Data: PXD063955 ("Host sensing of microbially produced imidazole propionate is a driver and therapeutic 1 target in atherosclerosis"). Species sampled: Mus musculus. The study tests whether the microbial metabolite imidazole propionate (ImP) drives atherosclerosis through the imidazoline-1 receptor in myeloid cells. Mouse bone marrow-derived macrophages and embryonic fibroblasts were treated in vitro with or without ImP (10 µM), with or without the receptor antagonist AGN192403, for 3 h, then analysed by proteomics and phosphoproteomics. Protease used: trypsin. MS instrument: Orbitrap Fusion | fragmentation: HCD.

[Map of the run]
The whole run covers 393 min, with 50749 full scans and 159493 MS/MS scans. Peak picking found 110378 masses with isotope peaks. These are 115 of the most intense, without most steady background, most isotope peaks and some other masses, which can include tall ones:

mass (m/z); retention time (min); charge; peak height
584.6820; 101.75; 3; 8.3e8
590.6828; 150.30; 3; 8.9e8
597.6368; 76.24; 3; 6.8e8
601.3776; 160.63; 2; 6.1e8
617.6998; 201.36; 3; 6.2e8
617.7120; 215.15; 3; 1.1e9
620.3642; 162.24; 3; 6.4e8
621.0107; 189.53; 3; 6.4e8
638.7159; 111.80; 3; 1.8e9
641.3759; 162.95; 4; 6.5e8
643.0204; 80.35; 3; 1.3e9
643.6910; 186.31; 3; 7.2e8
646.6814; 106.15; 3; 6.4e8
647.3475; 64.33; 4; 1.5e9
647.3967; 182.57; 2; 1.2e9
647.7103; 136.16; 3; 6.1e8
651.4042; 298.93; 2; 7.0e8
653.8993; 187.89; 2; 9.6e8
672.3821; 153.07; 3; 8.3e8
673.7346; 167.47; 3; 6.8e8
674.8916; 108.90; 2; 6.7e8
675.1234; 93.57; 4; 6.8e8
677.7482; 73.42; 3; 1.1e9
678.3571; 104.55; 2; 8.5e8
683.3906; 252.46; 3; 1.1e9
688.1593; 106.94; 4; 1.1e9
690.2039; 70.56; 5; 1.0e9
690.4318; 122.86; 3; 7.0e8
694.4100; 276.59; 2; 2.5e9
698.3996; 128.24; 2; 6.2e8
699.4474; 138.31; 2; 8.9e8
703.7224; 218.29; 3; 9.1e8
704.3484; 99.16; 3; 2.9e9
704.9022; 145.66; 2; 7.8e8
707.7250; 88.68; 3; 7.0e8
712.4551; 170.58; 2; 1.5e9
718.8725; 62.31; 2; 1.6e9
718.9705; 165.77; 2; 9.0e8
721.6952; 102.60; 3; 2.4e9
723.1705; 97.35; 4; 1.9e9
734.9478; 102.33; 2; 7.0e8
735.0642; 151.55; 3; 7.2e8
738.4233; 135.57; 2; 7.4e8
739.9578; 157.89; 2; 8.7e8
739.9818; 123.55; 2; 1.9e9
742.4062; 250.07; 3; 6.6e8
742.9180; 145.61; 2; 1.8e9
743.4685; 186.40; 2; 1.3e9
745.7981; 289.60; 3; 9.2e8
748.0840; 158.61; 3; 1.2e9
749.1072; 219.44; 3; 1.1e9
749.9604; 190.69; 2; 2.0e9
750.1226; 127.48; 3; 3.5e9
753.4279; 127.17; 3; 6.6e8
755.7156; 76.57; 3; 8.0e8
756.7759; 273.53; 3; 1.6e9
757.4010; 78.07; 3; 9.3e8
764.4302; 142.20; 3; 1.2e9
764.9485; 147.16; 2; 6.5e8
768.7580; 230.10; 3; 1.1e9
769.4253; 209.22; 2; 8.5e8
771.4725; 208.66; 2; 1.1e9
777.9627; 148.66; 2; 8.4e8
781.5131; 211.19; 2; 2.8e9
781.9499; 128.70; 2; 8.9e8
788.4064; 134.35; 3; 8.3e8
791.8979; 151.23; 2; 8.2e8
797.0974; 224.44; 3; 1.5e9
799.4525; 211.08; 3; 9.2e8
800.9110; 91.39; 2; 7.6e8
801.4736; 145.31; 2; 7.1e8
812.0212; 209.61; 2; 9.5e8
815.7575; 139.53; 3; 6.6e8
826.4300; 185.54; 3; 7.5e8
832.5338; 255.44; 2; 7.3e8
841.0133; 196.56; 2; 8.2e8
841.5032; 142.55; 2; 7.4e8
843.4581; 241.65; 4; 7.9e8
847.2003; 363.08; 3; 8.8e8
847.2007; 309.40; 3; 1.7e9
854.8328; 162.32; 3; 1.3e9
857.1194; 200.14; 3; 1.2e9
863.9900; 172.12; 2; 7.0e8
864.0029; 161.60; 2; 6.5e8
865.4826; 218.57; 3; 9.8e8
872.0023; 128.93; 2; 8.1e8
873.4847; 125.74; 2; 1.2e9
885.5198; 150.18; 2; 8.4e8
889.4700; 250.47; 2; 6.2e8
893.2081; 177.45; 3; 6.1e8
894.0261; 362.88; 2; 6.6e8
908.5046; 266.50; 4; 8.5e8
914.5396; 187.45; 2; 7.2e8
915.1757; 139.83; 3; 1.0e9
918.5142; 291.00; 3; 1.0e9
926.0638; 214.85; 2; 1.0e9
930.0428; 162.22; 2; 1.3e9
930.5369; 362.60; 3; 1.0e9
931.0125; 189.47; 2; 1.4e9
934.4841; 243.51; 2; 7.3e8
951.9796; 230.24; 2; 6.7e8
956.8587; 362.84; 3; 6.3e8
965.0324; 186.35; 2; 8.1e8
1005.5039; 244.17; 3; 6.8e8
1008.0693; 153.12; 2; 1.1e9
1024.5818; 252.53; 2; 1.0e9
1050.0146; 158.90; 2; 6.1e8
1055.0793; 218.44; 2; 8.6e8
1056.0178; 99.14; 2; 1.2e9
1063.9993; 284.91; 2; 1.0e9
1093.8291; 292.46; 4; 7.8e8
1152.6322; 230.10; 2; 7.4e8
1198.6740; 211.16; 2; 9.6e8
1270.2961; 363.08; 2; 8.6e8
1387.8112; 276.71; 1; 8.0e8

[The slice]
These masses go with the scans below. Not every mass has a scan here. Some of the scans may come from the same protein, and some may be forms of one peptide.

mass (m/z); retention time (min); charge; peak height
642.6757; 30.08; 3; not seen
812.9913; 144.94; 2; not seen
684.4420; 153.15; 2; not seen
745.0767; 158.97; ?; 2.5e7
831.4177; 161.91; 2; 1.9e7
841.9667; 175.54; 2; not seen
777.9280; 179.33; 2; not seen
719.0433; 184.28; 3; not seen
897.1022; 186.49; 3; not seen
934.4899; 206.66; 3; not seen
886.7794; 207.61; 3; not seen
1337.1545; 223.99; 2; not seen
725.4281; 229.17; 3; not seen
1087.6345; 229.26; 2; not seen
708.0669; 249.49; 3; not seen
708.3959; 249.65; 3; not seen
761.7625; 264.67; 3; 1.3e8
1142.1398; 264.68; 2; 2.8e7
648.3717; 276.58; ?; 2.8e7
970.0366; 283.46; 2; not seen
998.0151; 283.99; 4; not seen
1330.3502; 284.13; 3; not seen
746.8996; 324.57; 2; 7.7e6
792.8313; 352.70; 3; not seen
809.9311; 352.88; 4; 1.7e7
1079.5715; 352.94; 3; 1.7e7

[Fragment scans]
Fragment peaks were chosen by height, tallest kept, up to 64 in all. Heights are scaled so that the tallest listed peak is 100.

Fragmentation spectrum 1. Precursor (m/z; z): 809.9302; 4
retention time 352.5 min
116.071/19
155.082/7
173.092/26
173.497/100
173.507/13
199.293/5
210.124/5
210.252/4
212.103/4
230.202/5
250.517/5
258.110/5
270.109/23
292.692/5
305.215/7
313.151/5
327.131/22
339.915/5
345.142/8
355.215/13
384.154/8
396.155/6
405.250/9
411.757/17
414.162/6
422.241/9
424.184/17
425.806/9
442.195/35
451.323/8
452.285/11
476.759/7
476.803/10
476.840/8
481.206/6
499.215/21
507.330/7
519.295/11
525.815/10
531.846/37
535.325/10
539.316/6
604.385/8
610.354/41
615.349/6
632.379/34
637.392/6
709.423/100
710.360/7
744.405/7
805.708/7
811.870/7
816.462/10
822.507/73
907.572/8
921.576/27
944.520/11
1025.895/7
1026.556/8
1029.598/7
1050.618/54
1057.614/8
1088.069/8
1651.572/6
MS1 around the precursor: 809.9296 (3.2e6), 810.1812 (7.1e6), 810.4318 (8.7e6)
Peak labels:
116.071	y1
155.082	y2-H2O
173.092	y2
212.103	GPG internal
258.110	QE internal
270.109	y3-H2O
305.215	cleaved tag
313.151	PSAG internal
327.131	y4-H2O
345.142	y4
405.250	PPPL internal
422.241	PPLN internal
424.184	y5-H2O
442.195	y5
452.285	b1
481.206	y6-H2O
499.215	y6
519.295	PPPLN internal
535.325	PPLNL internal
539.316	b2
610.354	b3
632.379	PPPLNL internal
709.423	b4
822.507	b5
921.576	b6
1050.618	b7
Hits:
* [TMTpro]-FSAVLVEPPPLNLPSAGLSSQELSGPGDGP: good
From: Transcription intermediary factor 1-beta (Trim28, Q62318)

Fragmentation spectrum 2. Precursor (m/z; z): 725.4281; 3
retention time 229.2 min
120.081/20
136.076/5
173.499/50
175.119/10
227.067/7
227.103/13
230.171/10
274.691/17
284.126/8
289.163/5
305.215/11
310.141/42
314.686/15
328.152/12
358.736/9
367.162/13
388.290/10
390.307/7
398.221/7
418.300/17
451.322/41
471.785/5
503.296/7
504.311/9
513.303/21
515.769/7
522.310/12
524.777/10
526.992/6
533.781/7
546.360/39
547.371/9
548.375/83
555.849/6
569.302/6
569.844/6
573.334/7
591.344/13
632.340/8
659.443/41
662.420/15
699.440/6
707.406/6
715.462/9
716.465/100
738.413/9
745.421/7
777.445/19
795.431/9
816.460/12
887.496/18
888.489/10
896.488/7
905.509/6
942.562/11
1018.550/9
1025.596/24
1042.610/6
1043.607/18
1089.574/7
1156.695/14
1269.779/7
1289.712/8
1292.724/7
Peak labels:
227.103	PE internal
274.691	y2++
284.126	GPE internal
305.215	cleaved tag
310.141	PET-H2O internal
328.152	PET internal
390.307	a1
418.300	b1
451.322	y1
546.360	b2
548.375	y2
659.443	b3
662.420	y3
699.440	b4-NH3
716.465	b4
777.445	y4
887.496	y5-H2O
905.509	y5
942.562	b6
1025.596	b7-H2O
1043.607	b7
1156.695	b8
1269.779	b9
Hits:
* [TMTpro]-LQLGPETLLQDNPK[TMTpro]: firm
From: Alpha-methylacyl-CoA racemase (Amacr, O09174)

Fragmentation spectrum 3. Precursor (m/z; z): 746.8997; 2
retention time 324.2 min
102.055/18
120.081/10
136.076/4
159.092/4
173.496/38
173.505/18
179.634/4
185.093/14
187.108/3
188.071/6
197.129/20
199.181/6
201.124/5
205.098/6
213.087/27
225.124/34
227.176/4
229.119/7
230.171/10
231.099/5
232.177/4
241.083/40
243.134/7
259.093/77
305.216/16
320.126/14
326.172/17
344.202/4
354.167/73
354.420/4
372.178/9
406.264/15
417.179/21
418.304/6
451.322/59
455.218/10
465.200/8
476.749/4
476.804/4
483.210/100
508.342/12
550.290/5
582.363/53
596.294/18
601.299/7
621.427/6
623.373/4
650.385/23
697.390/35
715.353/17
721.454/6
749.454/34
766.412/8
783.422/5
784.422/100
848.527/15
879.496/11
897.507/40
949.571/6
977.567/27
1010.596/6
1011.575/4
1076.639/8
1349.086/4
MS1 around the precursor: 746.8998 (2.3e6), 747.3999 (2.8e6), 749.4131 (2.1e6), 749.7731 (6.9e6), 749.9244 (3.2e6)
Peak labels:
102.055	imm(E)
120.081	imm(F)
159.092	imm(W)
205.098	y1
305.216	cleaved tag
320.126	y2
406.264	b1
417.179	y3
650.385	b3
749.454	b4
848.527	b5
949.571	a6
977.567	b6
1076.639	b7
Hits:
* [TMTpro]-TPFVVEVPDW: good
From: Peptidyl-prolyl cis-trans isomerase C (Ppic, P30412)

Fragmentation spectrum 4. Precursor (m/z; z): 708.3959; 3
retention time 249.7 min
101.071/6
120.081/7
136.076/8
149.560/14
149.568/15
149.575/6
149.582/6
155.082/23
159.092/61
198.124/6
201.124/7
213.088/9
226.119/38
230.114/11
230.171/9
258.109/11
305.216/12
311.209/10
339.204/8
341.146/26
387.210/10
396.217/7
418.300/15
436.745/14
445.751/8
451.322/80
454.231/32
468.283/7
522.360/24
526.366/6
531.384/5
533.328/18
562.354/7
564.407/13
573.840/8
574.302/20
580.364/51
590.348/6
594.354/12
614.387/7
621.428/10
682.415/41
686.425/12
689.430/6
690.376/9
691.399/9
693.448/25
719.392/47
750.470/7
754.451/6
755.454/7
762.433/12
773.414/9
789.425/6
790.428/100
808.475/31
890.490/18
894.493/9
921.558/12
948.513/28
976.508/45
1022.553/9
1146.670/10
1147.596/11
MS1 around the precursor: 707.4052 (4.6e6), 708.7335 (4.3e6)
Peak labels:
155.082	PG internal
159.092	imm(W)
226.119	PGA internal
258.109	GEA internal
305.216	cleaved tag
339.204	PGAL internal
418.300	b1
451.322	y1
454.231	PGALD internal
533.328	b2
562.354	a3
573.840	y8++
580.364	y2
590.348	b3
691.399	a4
693.448	y3
719.392	b4
762.433	a5
790.428	b5
808.475	y4
921.558	y5
948.513	a6
976.508	b6
1146.670	y8
Hits:
* [TMTpro]-LDGEAWPGALDIEK[TMTpro] with an M+1 precursor: firm
From: Protein WWC2 (Wwc2, Q6NXJ0)

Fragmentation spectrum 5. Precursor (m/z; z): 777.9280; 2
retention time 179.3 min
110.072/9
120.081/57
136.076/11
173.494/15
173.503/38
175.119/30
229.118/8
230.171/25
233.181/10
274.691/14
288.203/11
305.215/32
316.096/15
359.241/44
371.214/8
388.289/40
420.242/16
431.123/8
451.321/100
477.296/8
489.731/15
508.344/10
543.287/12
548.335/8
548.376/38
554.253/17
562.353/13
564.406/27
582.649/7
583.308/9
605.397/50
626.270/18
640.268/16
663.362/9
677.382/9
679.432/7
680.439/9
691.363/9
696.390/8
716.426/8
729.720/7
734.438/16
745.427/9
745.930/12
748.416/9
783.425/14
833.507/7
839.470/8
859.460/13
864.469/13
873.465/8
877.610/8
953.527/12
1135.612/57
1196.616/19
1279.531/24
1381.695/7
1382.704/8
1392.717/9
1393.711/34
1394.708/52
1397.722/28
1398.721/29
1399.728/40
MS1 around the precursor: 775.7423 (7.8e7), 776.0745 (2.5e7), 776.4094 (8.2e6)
Peak labels:
136.076	imm(Y)
175.119	y1
288.203	y2
305.215	cleaved tag
359.241	y3
420.242	b1
583.308	b2
696.390	b3
783.425	b4
859.460	y8
953.527	b6
1135.612	y10
1196.616	b8
Hits:
* [TMTpro]-DYLSVAQDALR: firm
From: Protein WWC2 (Wwc2, Q6NXJ0)

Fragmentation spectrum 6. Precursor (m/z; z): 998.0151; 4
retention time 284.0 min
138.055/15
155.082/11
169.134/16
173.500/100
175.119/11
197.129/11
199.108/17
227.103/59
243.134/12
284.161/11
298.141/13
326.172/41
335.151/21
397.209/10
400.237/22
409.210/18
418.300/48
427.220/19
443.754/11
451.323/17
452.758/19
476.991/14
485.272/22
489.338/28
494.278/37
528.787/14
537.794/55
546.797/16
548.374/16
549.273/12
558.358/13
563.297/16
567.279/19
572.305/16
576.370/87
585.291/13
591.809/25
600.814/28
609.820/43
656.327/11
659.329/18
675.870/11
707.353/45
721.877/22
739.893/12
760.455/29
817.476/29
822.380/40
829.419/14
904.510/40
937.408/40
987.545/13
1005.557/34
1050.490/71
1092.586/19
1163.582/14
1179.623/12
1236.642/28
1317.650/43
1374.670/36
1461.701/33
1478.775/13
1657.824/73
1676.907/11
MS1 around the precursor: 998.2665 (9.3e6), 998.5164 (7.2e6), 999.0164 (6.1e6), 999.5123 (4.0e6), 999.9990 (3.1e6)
Peak labels:
155.082	GP internal
169.134	PV-CO internal
175.119	y1
197.129	PV internal
199.108	PE-CO internal
227.103	PE internal
243.134	LE internal
284.161	PVS internal
298.141	APE internal
326.172	PEV internal
335.151	y2
397.209	VAPE internal
418.300	b1
427.220	PEVT internal
489.338	b2
548.374	a3
558.358	b3-H2O
576.370	b3
585.291	PEVTSA internal
659.329	y12++
707.353	y6
760.455	b5
817.476	b6
822.380	y7
829.419	y16++
904.510	b7
937.408	y8
987.545	b8-H2O
1005.557	b8
1050.490	y9
1092.586	b9
1163.582	y10
1179.623	b10
1236.642	b11
1317.650	y12
1374.670	y13
1461.701	y14
1478.775	b13
1657.824	y16
1676.907	b15
Hits:
* [TMTpro]-LASPSGSTSSGLEVVAPEVTSAPVSGPGILDDSATIC[Carbamidomethyl]R: firm
From: Transcription intermediary factor 1-beta (Trim28, Q62318)

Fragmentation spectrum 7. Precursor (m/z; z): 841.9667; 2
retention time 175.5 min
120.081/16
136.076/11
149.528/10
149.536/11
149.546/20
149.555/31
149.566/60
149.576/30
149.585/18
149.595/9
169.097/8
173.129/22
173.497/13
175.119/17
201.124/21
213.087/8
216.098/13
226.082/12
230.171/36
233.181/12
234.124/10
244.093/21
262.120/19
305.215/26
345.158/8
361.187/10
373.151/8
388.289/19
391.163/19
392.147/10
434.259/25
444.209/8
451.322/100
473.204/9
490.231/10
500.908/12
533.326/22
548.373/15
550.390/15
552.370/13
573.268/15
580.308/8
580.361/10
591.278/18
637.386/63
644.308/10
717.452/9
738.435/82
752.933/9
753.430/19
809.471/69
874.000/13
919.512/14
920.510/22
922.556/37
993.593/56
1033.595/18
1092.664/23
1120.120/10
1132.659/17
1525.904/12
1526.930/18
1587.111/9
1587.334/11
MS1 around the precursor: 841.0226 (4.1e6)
Peak labels:
120.081	imm(F)
173.129	a2
201.124	b2
216.098	EN-CO internal
226.082	EN-H2O internal
234.124	NF-CO internal
244.093	EN internal
262.120	NF internal
305.215	cleaved tag
361.187	NFV internal
373.151	ENF-H2O internal
391.163	ENF internal
444.209	b4
451.322	y1
490.231	VENF internal
573.268	b5-H2O
580.361	y2
591.278	b5
637.386	y3
738.435	y4
809.471	y5
922.556	y6
993.593	y7
1092.664	y8
Hits:
* TVENFVALATGEK[TMTpro]: firm
From: Peptidyl-prolyl cis-trans isomerase C (Ppic, P30412)

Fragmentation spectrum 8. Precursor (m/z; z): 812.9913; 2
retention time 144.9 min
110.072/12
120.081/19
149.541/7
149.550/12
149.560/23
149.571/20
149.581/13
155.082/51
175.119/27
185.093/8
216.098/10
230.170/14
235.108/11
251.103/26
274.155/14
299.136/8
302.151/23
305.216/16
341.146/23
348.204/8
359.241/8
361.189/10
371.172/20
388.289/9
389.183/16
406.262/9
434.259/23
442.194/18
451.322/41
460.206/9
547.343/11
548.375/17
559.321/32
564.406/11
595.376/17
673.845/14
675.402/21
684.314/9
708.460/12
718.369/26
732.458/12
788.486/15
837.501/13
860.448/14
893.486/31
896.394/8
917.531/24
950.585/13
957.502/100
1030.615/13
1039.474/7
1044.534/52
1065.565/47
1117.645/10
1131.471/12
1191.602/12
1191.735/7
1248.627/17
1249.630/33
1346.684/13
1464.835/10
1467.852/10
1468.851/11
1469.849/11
Peak labels:
305.216	cleaved tag
406.262	a1
434.259	b1
451.322	y1
547.343	b2
595.376	y3
675.402	b3
708.460	y4
788.486	b4
837.501	y5
917.531	b5
950.585	y6
1030.615	b6
1117.645	b7
1191.735	y8
Hits:
* [TMTpro]-EIQLEISGK[TMTpro]: firm
From: Nucleolar complex protein 2 homolog (Noc2l, Q9WV70)

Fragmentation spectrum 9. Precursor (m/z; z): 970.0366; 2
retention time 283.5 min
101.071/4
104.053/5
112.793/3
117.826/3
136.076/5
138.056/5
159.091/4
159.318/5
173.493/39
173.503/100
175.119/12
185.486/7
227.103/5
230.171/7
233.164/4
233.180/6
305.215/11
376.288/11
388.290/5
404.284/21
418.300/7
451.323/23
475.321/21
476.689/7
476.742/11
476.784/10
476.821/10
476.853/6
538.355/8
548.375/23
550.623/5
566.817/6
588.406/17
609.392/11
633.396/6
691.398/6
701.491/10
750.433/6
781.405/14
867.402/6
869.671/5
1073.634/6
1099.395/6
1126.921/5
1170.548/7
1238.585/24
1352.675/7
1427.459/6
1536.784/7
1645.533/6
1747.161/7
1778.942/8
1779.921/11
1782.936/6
Peak labels:
175.119	y1
305.215	cleaved tag
376.288	a1
404.284	b1
475.321	b2
588.406	b3
701.491	b4
781.405	y6
1238.585	y11
Hits:
* [TMTpro]-VALLPSSADVSC[Carbamidomethyl]LFR: good
From: Protein WWC2 (Wwc2, Q6NXJ0)

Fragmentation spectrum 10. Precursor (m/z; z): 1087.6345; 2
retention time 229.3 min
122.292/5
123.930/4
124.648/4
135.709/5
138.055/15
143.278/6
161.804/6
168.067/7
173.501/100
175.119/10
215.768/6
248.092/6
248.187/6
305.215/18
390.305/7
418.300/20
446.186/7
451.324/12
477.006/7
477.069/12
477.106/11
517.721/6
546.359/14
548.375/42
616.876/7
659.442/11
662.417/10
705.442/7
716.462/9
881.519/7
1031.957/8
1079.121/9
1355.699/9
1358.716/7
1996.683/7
Same neutral mass as scan 2, at another charge and at about the same time. Recurring here: that scan's b1, b2, b3, b4, y1, y2 and y3.
Peak labels:
305.215	cleaved tag
390.305	a1
418.300	b1
451.324	y1
546.359	b2
548.375	y2
659.442	b3
662.417	y3
716.462	b4
1079.121	prec-NH3++
Hits:
* [TMTpro]-LQLGPETLLQDNPK[TMTpro]: firm
From: Alpha-methylacyl-CoA racemase (Amacr, O09174)

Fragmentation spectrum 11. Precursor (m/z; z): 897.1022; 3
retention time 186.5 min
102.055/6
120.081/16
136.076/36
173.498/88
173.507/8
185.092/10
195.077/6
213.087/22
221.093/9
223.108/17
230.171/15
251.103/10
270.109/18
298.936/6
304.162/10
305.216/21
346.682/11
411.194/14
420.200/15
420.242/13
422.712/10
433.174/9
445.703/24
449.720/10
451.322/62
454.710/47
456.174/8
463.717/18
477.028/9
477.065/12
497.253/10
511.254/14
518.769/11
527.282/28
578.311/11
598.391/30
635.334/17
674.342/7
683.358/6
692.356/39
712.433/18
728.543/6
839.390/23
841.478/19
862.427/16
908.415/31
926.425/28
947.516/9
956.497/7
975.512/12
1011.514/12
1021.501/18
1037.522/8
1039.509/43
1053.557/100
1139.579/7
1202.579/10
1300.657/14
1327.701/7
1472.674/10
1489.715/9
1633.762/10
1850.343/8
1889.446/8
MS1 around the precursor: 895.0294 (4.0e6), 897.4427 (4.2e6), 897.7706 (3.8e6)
Peak labels:
102.055	imm(E)
120.081	imm(F)
136.076	imm(Y)
185.092	PD-CO internal
213.087	PD internal
221.093	YG internal
305.216	cleaved tag
420.242	b1
451.322	y1
456.174	PDEN internal
518.769	y6-NH3++
527.282	y6++
578.311	b3
598.391	y2
635.334	b4
674.342	b5-H2O
692.356	b5
712.433	y3
839.390	b6
841.478	y4
862.427	b7-CH4SO
908.415	b7-H2O
926.425	b7
956.497	y5
975.512	b8-CH4SO
1011.514	a8
1021.501	b8-H2O
1039.509	b8
1053.557	y6
1202.579	b9
Hits:
* [TMTpro]-DGTGGM[Oxidation]SIYGETFPDENFK[TMTpro]: firm
From: Peptidyl-prolyl cis-trans isomerase C (Ppic, P30412)

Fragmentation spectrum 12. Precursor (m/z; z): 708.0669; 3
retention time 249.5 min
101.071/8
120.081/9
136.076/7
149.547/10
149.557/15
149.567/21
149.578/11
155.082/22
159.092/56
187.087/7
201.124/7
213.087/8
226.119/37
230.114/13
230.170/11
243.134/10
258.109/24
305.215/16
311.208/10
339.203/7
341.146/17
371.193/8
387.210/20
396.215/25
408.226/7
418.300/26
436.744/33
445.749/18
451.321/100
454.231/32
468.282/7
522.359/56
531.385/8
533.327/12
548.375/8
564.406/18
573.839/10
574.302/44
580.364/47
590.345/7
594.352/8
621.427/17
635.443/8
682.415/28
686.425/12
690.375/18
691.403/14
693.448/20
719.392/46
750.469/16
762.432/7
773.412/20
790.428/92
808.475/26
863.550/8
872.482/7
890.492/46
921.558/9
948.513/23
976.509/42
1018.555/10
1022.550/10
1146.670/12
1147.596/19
Peak labels:
159.092	imm(W)
226.119	PGA internal
258.109	GEA internal
305.215	cleaved tag
339.203	PGAL internal
418.300	b1
451.321	y1
454.231	PGALD internal
533.327	b2
573.839	y8++
580.364	y2
590.345	b3
693.448	y3
719.392	b4
762.432	a5
790.428	b5
808.475	y4
921.558	y5
948.513	a6
976.509	b6
1146.670	y8
Hits:
* [TMTpro]-LDGEAWPGALDIEK[TMTpro]: good
From: Protein WWC2 (Wwc2, Q6NXJ0)
Probable second peptide in the scan: [TMTpro]-QGAETVQELLEVAK[TMTpro] [z=3] - y2 522.359, y3 621.427, b4 690.375, y4 750.469, y5 863.550, b6 890.492, b7 1018.555, b8 1147.596

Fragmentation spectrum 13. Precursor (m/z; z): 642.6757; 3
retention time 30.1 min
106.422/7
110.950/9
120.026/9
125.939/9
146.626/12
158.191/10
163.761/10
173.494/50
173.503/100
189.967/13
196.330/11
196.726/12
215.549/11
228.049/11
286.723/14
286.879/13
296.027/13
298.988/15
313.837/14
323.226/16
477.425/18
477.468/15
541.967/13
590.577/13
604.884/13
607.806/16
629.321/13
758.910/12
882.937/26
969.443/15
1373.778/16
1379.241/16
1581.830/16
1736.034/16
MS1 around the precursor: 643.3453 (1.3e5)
Peak labels: no ion series assigned
Hits: not identified

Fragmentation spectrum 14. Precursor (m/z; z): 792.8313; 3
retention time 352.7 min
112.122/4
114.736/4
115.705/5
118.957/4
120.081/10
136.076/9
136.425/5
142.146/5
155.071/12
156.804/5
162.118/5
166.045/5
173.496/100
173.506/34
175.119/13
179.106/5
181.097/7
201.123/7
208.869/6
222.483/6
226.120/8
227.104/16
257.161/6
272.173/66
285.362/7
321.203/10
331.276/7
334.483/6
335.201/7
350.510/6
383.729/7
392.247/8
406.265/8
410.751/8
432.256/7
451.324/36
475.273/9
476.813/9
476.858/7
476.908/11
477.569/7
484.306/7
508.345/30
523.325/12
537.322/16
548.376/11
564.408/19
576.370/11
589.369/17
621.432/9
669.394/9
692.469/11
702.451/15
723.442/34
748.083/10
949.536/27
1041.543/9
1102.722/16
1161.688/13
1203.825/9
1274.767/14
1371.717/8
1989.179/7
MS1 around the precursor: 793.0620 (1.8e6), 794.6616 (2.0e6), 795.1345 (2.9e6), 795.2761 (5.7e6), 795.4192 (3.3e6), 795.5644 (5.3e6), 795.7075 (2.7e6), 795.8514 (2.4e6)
Peak labels:
120.081	imm(F)
392.247	b1
451.324	y1
548.376	a3
564.408	y2
576.370	b3
692.469	y3
723.442	b4
949.536	b6
1102.722	y7
1161.688	b8
1274.767	b9
Hits:
* [TMTpro]-SIAFPELVLPTVLQLK[TMTpro]: firm
From: Nucleolar complex protein 2 homolog (Noc2l, Q9WV70)

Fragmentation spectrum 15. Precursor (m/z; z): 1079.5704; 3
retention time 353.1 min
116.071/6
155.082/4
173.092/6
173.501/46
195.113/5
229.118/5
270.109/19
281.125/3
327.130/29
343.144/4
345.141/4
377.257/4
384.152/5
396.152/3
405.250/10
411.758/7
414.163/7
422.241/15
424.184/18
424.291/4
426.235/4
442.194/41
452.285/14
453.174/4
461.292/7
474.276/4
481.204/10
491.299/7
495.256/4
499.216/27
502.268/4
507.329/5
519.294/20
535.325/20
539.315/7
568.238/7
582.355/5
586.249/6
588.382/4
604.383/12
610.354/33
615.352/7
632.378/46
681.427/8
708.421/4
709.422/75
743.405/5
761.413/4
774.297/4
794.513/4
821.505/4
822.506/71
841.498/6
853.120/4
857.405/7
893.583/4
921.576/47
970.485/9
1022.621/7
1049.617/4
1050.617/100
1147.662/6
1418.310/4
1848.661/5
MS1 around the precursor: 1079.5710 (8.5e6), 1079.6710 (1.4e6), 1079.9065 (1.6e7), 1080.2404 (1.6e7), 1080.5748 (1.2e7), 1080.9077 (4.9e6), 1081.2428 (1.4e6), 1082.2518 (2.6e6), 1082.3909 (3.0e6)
Same neutral mass as scan 1, in a different charge state. Shared peaks include that scan's b5, b6, b7, y1, y2, y4, y5 and y6.
Peak labels:
116.071	y1
155.082	y2-H2O
173.092	y2
195.113	PP internal
229.118	VE internal
270.109	y3-H2O
327.130	y4-H2O
345.141	y4
405.250	PPPL internal
422.241	PPLN internal
424.184	y5-H2O
424.291	a1
426.235	PSAGL internal
442.194	y5
452.285	b1
481.204	y6-H2O
499.216	y6
519.294	PPPLN internal
535.325	PPLNL internal
539.315	b2
568.238	y7-H2O
582.355	a3
586.249	y7
610.354	b3
632.378	PPPLNL internal
681.427	a4
709.422	b4
794.513	a5
822.506	b5
893.583	a6
921.576	b6
1022.621	a7
1050.617	b7
1147.662	b8
Hits:
* [TMTpro]-FSAVLVEPPPLNLPSAGLSSQELSGPGDGP: good
From: Transcription intermediary factor 1-beta (Trim28, Q62318)

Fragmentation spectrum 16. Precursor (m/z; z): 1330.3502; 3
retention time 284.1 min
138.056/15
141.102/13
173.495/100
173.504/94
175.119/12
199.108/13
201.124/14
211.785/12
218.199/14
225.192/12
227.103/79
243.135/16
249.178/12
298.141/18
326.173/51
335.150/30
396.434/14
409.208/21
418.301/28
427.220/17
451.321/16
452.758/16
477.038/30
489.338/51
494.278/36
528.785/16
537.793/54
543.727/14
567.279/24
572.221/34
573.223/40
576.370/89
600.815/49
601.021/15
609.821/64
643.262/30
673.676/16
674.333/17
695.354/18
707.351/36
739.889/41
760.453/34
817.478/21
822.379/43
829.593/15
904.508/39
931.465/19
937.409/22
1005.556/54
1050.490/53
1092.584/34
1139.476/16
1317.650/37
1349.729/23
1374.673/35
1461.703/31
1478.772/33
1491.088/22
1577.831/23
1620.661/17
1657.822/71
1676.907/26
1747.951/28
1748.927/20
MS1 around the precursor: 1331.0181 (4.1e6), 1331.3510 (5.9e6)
The same neutral mass as scan 6, in a different charge state and at about the same time. The peaks in common include that scan's y6, y7, y8, y9, y12, y13, y14 and y16.
Peak labels:
175.119	y1
199.108	PE-CO internal
201.124	VT internal
227.103	PE internal
243.135	LE internal
298.141	APE internal
326.173	PEV internal
335.150	y2
418.301	b1
427.220	PEVT internal
489.338	b2
576.370	b3
707.351	y6
760.453	b5
817.478	b6
822.379	y7
904.508	b7
937.409	y8
1005.556	b8
1050.490	y9
1092.584	b9
1317.650	y12
1349.729	b12
1374.673	y13
1461.703	y14
1478.772	b13
1577.831	b14
1657.822	y16
1676.907	b15
1747.951	b16
Hits:
* [TMTpro]-LASPSGSTSSGLEVVAPEVTSAPVSGPGILDDSATIC[Carbamidomethyl]R: firm
From: Transcription intermediary factor 1-beta (Trim28, Q62318)

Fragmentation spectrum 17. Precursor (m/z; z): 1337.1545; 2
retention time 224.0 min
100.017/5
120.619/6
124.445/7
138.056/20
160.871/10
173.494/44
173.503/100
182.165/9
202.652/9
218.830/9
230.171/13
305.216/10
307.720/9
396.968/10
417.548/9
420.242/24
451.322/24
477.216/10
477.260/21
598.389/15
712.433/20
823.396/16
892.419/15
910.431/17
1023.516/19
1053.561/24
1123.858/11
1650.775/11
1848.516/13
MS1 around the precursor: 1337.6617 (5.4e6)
Against scan 11, this peptide measures about 15.99 Da lighter. Recurring here: scan 11's b1, y1, y2, y3 and y6. Moved by the same mass: scan 11's b6 to 823.396, b7 to 910.431, b8 to 1023.516.
Peak labels:
305.216	cleaved tag
420.242	b1
451.322	y1
477.260	b2
598.389	y2
712.433	y3
823.396	b6
892.419	b7-H2O
910.431	b7
1023.516	b8
1053.561	y6
Hits:
* [TMTpro]-DGTGGMSIYGETFPDENFK[TMTpro]: firm
From: Peptidyl-prolyl cis-trans isomerase C (Ppic, P30412)

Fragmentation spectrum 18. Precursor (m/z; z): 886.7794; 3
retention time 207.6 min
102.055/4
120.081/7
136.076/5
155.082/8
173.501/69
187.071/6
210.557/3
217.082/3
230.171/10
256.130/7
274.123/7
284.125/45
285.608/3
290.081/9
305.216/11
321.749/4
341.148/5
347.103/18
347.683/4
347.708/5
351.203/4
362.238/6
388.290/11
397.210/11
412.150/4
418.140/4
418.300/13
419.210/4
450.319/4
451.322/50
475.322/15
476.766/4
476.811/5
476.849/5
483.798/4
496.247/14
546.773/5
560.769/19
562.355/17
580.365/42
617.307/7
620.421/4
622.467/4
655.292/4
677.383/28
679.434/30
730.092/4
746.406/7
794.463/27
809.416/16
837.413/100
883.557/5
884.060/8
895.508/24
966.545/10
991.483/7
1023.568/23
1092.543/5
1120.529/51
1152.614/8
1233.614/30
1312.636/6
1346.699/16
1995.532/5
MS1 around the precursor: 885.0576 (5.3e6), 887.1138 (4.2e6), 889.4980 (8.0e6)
Peak labels:
102.055	imm(E)
155.082	PG internal
187.071	GE internal
217.082	TD internal
274.123	LC[Carbamidomethyl] internal
284.125	PGE internal
290.081	C[Carbamidomethyl]E internal
305.216	cleaved tag
347.103	C[Carbamidomethyl]EG internal
362.238	b1
397.210	PGEL internal
418.140	C[Carbamidomethyl]EGA internal
451.322	y1
475.322	b2
562.355	b3
580.365	y2
677.383	b4
679.434	y3
794.463	y4
809.416	a5
837.413	b5
895.508	y5
966.545	y6
991.483	b7
1023.568	y7
1092.543	a8
1120.529	b8
1152.614	y8
1233.614	b9
1312.636	y9
1346.699	b10
Hits:
* [TMTpro]-GLSDC[Carbamidomethyl]PGELLC[Carbamidomethyl]EGATDVEK[TMTpro]: firm
From: Protein WWC2 (Wwc2, Q6NXJ0)

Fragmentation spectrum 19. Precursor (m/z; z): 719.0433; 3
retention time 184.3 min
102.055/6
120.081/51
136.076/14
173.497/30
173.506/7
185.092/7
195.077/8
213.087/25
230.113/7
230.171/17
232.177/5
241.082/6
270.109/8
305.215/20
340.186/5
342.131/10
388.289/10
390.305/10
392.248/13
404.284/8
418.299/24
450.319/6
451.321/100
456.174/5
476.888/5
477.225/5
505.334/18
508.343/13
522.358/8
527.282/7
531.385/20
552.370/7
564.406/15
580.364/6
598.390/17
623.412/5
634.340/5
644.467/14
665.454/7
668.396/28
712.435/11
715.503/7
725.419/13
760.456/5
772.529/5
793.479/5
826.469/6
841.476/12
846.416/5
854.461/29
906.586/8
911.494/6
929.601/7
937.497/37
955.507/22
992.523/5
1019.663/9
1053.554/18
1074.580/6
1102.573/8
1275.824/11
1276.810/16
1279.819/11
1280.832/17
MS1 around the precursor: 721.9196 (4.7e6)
Relative to scan 17, this peptide measures about 518.19 Da lighter. Recurring here: scan 17's y1, y2, y3 and y6. Shifted by that mass: scan 17's b7 to 392.248 (b1 here), b8 to 505.334 (b2 here).
Peak labels:
102.055	imm(E)
120.081	imm(F)
136.076	imm(Y)
185.092	PD-CO internal
213.087	PD internal
305.215	cleaved tag
342.131	PDE internal
392.248	b1
451.321	y1
456.174	PDEN internal
505.334	b2
527.282	y6++
598.390	y2
668.396	b3
712.435	y3
725.419	b4
826.469	a5
841.476	y4
854.461	b5
937.497	b6-H2O
955.507	b6
1053.554	y6
1074.580	a7
1102.573	b7
Hits:
* [TMTpro]-SIYGETFPDENFK[TMTpro]: firm
From: Peptidyl-prolyl cis-trans isomerase C (Ppic, P30412)

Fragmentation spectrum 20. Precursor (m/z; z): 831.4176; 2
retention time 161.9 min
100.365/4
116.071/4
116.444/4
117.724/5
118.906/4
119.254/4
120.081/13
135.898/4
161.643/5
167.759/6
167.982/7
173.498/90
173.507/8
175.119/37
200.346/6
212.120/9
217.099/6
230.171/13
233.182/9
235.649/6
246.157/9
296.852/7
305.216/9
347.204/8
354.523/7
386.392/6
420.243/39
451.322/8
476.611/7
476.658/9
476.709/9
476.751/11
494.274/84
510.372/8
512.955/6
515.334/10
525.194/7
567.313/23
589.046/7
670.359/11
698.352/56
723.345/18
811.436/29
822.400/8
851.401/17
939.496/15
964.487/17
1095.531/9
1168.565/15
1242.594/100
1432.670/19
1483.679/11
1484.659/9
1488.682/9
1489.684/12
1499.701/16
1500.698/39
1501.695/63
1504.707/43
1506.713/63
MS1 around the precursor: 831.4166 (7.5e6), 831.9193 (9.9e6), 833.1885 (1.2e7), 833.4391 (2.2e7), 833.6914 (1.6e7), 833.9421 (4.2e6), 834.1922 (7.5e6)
Peak labels:
120.081	imm(F)
175.119	y1
246.157	y2
305.216	cleaved tag
347.204	y3
420.243	b1
494.274	y4
567.313	b2
670.359	a3
698.352	b3
723.345	y7
811.436	b4
851.401	y8
939.496	b5
964.487	y9
1095.531	y10
1168.565	b8
1242.594	y11
Hits:
* [TMTpro]-DFMIQGGDFTAR: firm
From: Peptidyl-prolyl cis-trans isomerase C (Ppic, P30412)

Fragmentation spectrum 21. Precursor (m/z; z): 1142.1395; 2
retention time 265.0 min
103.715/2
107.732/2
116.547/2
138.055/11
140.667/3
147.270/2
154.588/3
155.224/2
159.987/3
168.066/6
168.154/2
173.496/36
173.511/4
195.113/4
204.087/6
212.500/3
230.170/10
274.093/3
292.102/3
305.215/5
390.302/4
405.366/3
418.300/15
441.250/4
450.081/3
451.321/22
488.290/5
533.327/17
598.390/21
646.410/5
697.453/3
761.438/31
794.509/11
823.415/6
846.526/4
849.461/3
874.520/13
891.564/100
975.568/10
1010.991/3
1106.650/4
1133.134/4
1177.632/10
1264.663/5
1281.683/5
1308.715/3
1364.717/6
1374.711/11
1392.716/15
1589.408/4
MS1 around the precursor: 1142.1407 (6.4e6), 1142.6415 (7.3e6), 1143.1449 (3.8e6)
Peak labels:
195.113	PP internal
305.215	cleaved tag
390.302	a1
418.300	b1
441.250	PPVF internal
451.321	y1
533.327	b2
598.390	y2
646.410	b3
697.453	y3
761.438	b4
794.509	y4
846.526	a5
874.520	b5
891.564	y5
975.568	b6
1106.650	y7
1133.134	prec-H2O++
1177.632	b8
1264.663	b9
1308.715	y9
1364.717	a10
1374.711	b10-H2O
1392.716	b10
Hits:
* [TMTpro]-LDLDLTSDSQPPVFK[TMTpro]: firm
From: Transcription intermediary factor 1-beta (Trim28, Q62318)

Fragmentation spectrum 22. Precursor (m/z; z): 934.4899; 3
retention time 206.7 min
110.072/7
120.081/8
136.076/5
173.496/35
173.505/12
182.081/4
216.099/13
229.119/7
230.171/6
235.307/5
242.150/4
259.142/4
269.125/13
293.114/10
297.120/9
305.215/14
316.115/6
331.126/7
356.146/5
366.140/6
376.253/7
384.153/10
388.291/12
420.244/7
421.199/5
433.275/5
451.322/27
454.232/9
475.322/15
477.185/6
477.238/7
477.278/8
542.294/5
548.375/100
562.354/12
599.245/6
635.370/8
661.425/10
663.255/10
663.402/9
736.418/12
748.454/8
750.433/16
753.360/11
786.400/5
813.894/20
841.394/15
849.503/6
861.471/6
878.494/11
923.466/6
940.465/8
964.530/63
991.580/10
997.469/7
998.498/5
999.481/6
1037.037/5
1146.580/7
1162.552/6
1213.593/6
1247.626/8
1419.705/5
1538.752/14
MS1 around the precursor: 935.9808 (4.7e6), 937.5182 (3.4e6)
Peak labels:
120.081	imm(F)
216.099	QS internal
242.150	LQ internal
305.215	cleaved tag
331.126	QSD internal
376.253	b1
451.322	y1
475.322	b2
548.375	y2
562.354	b3
661.425	b4
663.255	PSGC[Carbamidomethyl]NF internal
663.402	y3
748.454	b5
750.433	y4
849.503	b6
861.471	y5-NH3
878.494	y5
964.530	b7
991.580	y6
Hits:
* [TMTpro]-AVSVSTDPSGC[Carbamidomethyl]NFAILQSDPK[TMTpro]: firm
From: Inhibitor of Bruton tyrosine kinase (Ibtk, Q6ZPR6)

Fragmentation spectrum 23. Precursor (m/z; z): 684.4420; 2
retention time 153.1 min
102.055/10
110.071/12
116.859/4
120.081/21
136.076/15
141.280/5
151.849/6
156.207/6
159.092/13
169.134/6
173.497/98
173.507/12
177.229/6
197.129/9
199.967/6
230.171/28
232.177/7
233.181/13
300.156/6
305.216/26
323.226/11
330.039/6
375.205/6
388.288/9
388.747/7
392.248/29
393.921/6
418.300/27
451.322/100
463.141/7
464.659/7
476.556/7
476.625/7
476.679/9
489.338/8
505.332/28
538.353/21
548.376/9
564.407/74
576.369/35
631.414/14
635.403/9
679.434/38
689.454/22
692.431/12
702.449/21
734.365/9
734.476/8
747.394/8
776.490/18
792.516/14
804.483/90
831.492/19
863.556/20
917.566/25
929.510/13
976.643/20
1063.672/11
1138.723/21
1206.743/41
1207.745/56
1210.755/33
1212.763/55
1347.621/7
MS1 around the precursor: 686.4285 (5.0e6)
Peak labels:
300.156	ALD internal
305.216	cleaved tag
392.248	b1
451.322	y1
505.332	b2
548.376	a3
564.407	y2
576.369	b3
679.434	y3
689.454	b4
776.490	a5
792.516	y4
804.483	b5
863.556	y5
917.566	b6
976.643	y6
Hits:
* [TMTpro]-SLALDLK[TMTpro]: firm
From: Alpha-methylacyl-CoA racemase (Amacr, O09174) (or a close relative)

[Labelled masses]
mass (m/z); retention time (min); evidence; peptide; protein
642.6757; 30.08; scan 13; unlabelled; -
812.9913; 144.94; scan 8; [TMTpro]-EIQLEISGK[TMTpro]; Noc2l
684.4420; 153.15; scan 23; [TMTpro]-SLALDLK[TMTpro]; Amacr (or a close relative)
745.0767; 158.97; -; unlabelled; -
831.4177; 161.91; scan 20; [TMTpro]-DFMIQGGDFTAR; Ppic
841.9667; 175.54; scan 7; TVENFVALATGEK[TMTpro]; Ppic
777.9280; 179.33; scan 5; [TMTpro]-DYLSVAQDALR; Wwc2
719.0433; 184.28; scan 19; [TMTpro]-SIYGETFPDENFK[TMTpro]; Ppic
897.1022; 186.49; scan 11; [TMTpro]-DGTGGM[Oxidation]SIYGETFPDENFK[TMTpro]; Ppic
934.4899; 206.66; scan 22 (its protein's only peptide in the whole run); [TMTpro]-AVSVSTDPSGC[Carbamidomethyl]NFAILQSDPK[TMTpro]; Ibtk (rests on one peptide)
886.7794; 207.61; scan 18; [TMTpro]-GLSDC[Carbamidomethyl]PGELLC[Carbamidomethyl]EGATDVEK[TMTpro]; Wwc2
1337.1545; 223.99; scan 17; [TMTpro]-DGTGGMSIYGETFPDENFK[TMTpro]; Ppic
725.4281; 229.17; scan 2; [TMTpro]-LQLGPETLLQDNPK[TMTpro]; Amacr
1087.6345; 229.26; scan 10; [TMTpro]-LQLGPETLLQDNPK[TMTpro]; Amacr
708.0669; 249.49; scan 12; [TMTpro]-LDGEAWPGALDIEK[TMTpro]; Wwc2
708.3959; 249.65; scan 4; [TMTpro]-LDGEAWPGALDIEK[TMTpro] with an M+1 precursor; Wwc2
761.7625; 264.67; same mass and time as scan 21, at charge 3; [TMTpro]-LDLDLTSDSQPPVFK[TMTpro]; Trim28
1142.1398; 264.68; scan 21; [TMTpro]-LDLDLTSDSQPPVFK[TMTpro]; Trim28
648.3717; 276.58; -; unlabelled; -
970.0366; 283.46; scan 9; [TMTpro]-VALLPSSADVSC[Carbamidomethyl]LFR; Wwc2
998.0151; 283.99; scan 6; [TMTpro]-LASPSGSTSSGLEVVAPEVTSAPVSGPGILDDSATIC[Carbamidomethyl]R; Trim28
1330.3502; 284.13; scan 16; [TMTpro]-LASPSGSTSSGLEVVAPEVTSAPVSGPGILDDSATIC[Carbamidomethyl]R; Trim28
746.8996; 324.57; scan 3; [TMTpro]-TPFVVEVPDW; Ppic
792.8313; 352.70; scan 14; [TMTpro]-SIAFPELVLPTVLQLK[TMTpro]; Noc2l
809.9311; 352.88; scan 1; [TMTpro]-FSAVLVEPPPLNLPSAGLSSQELSGPGDGP; Trim28
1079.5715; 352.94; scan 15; [TMTpro]-FSAVLVEPPPLNLPSAGLSSQELSGPGDGP; Trim28

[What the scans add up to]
- Scans 1, 6, 15, 16 and 21: 3 peptides of Transcription intermediary factor 1-beta (Trim28, Q62318). These scans cover residues 493-507, 592-629 and 805-834 of its 834 residues.
- Scans 2, 10 and 23: 2 peptides of Alpha-methylacyl-CoA racemase (Amacr, O09174). These scans cover residues 51-57 and 87-100 of its 381 residues. 1 of the peptides could also come from a close relative.
- Scans 3, 7, 11, 17, 19 and 20: 5 peptides of Peptidyl-prolyl cis-trans isomerase C (Ppic, P30412). These scans cover residues 66-78, 93-123 and 203-212 of its 212 residues.
- Scans 4, 5, 9, 12 and 18: 4 peptides of Protein WWC2 (Wwc2, Q6NXJ0). These scans cover residues 102-112, 329-342, 621-639 and 739-753 of its 1187 residues.
- Scans 8 and 14: 2 peptides of Nucleolar complex protein 2 homolog (Noc2l, Q9WV70). These scans cover residues 541-556 and 630-638 of its 747 residues.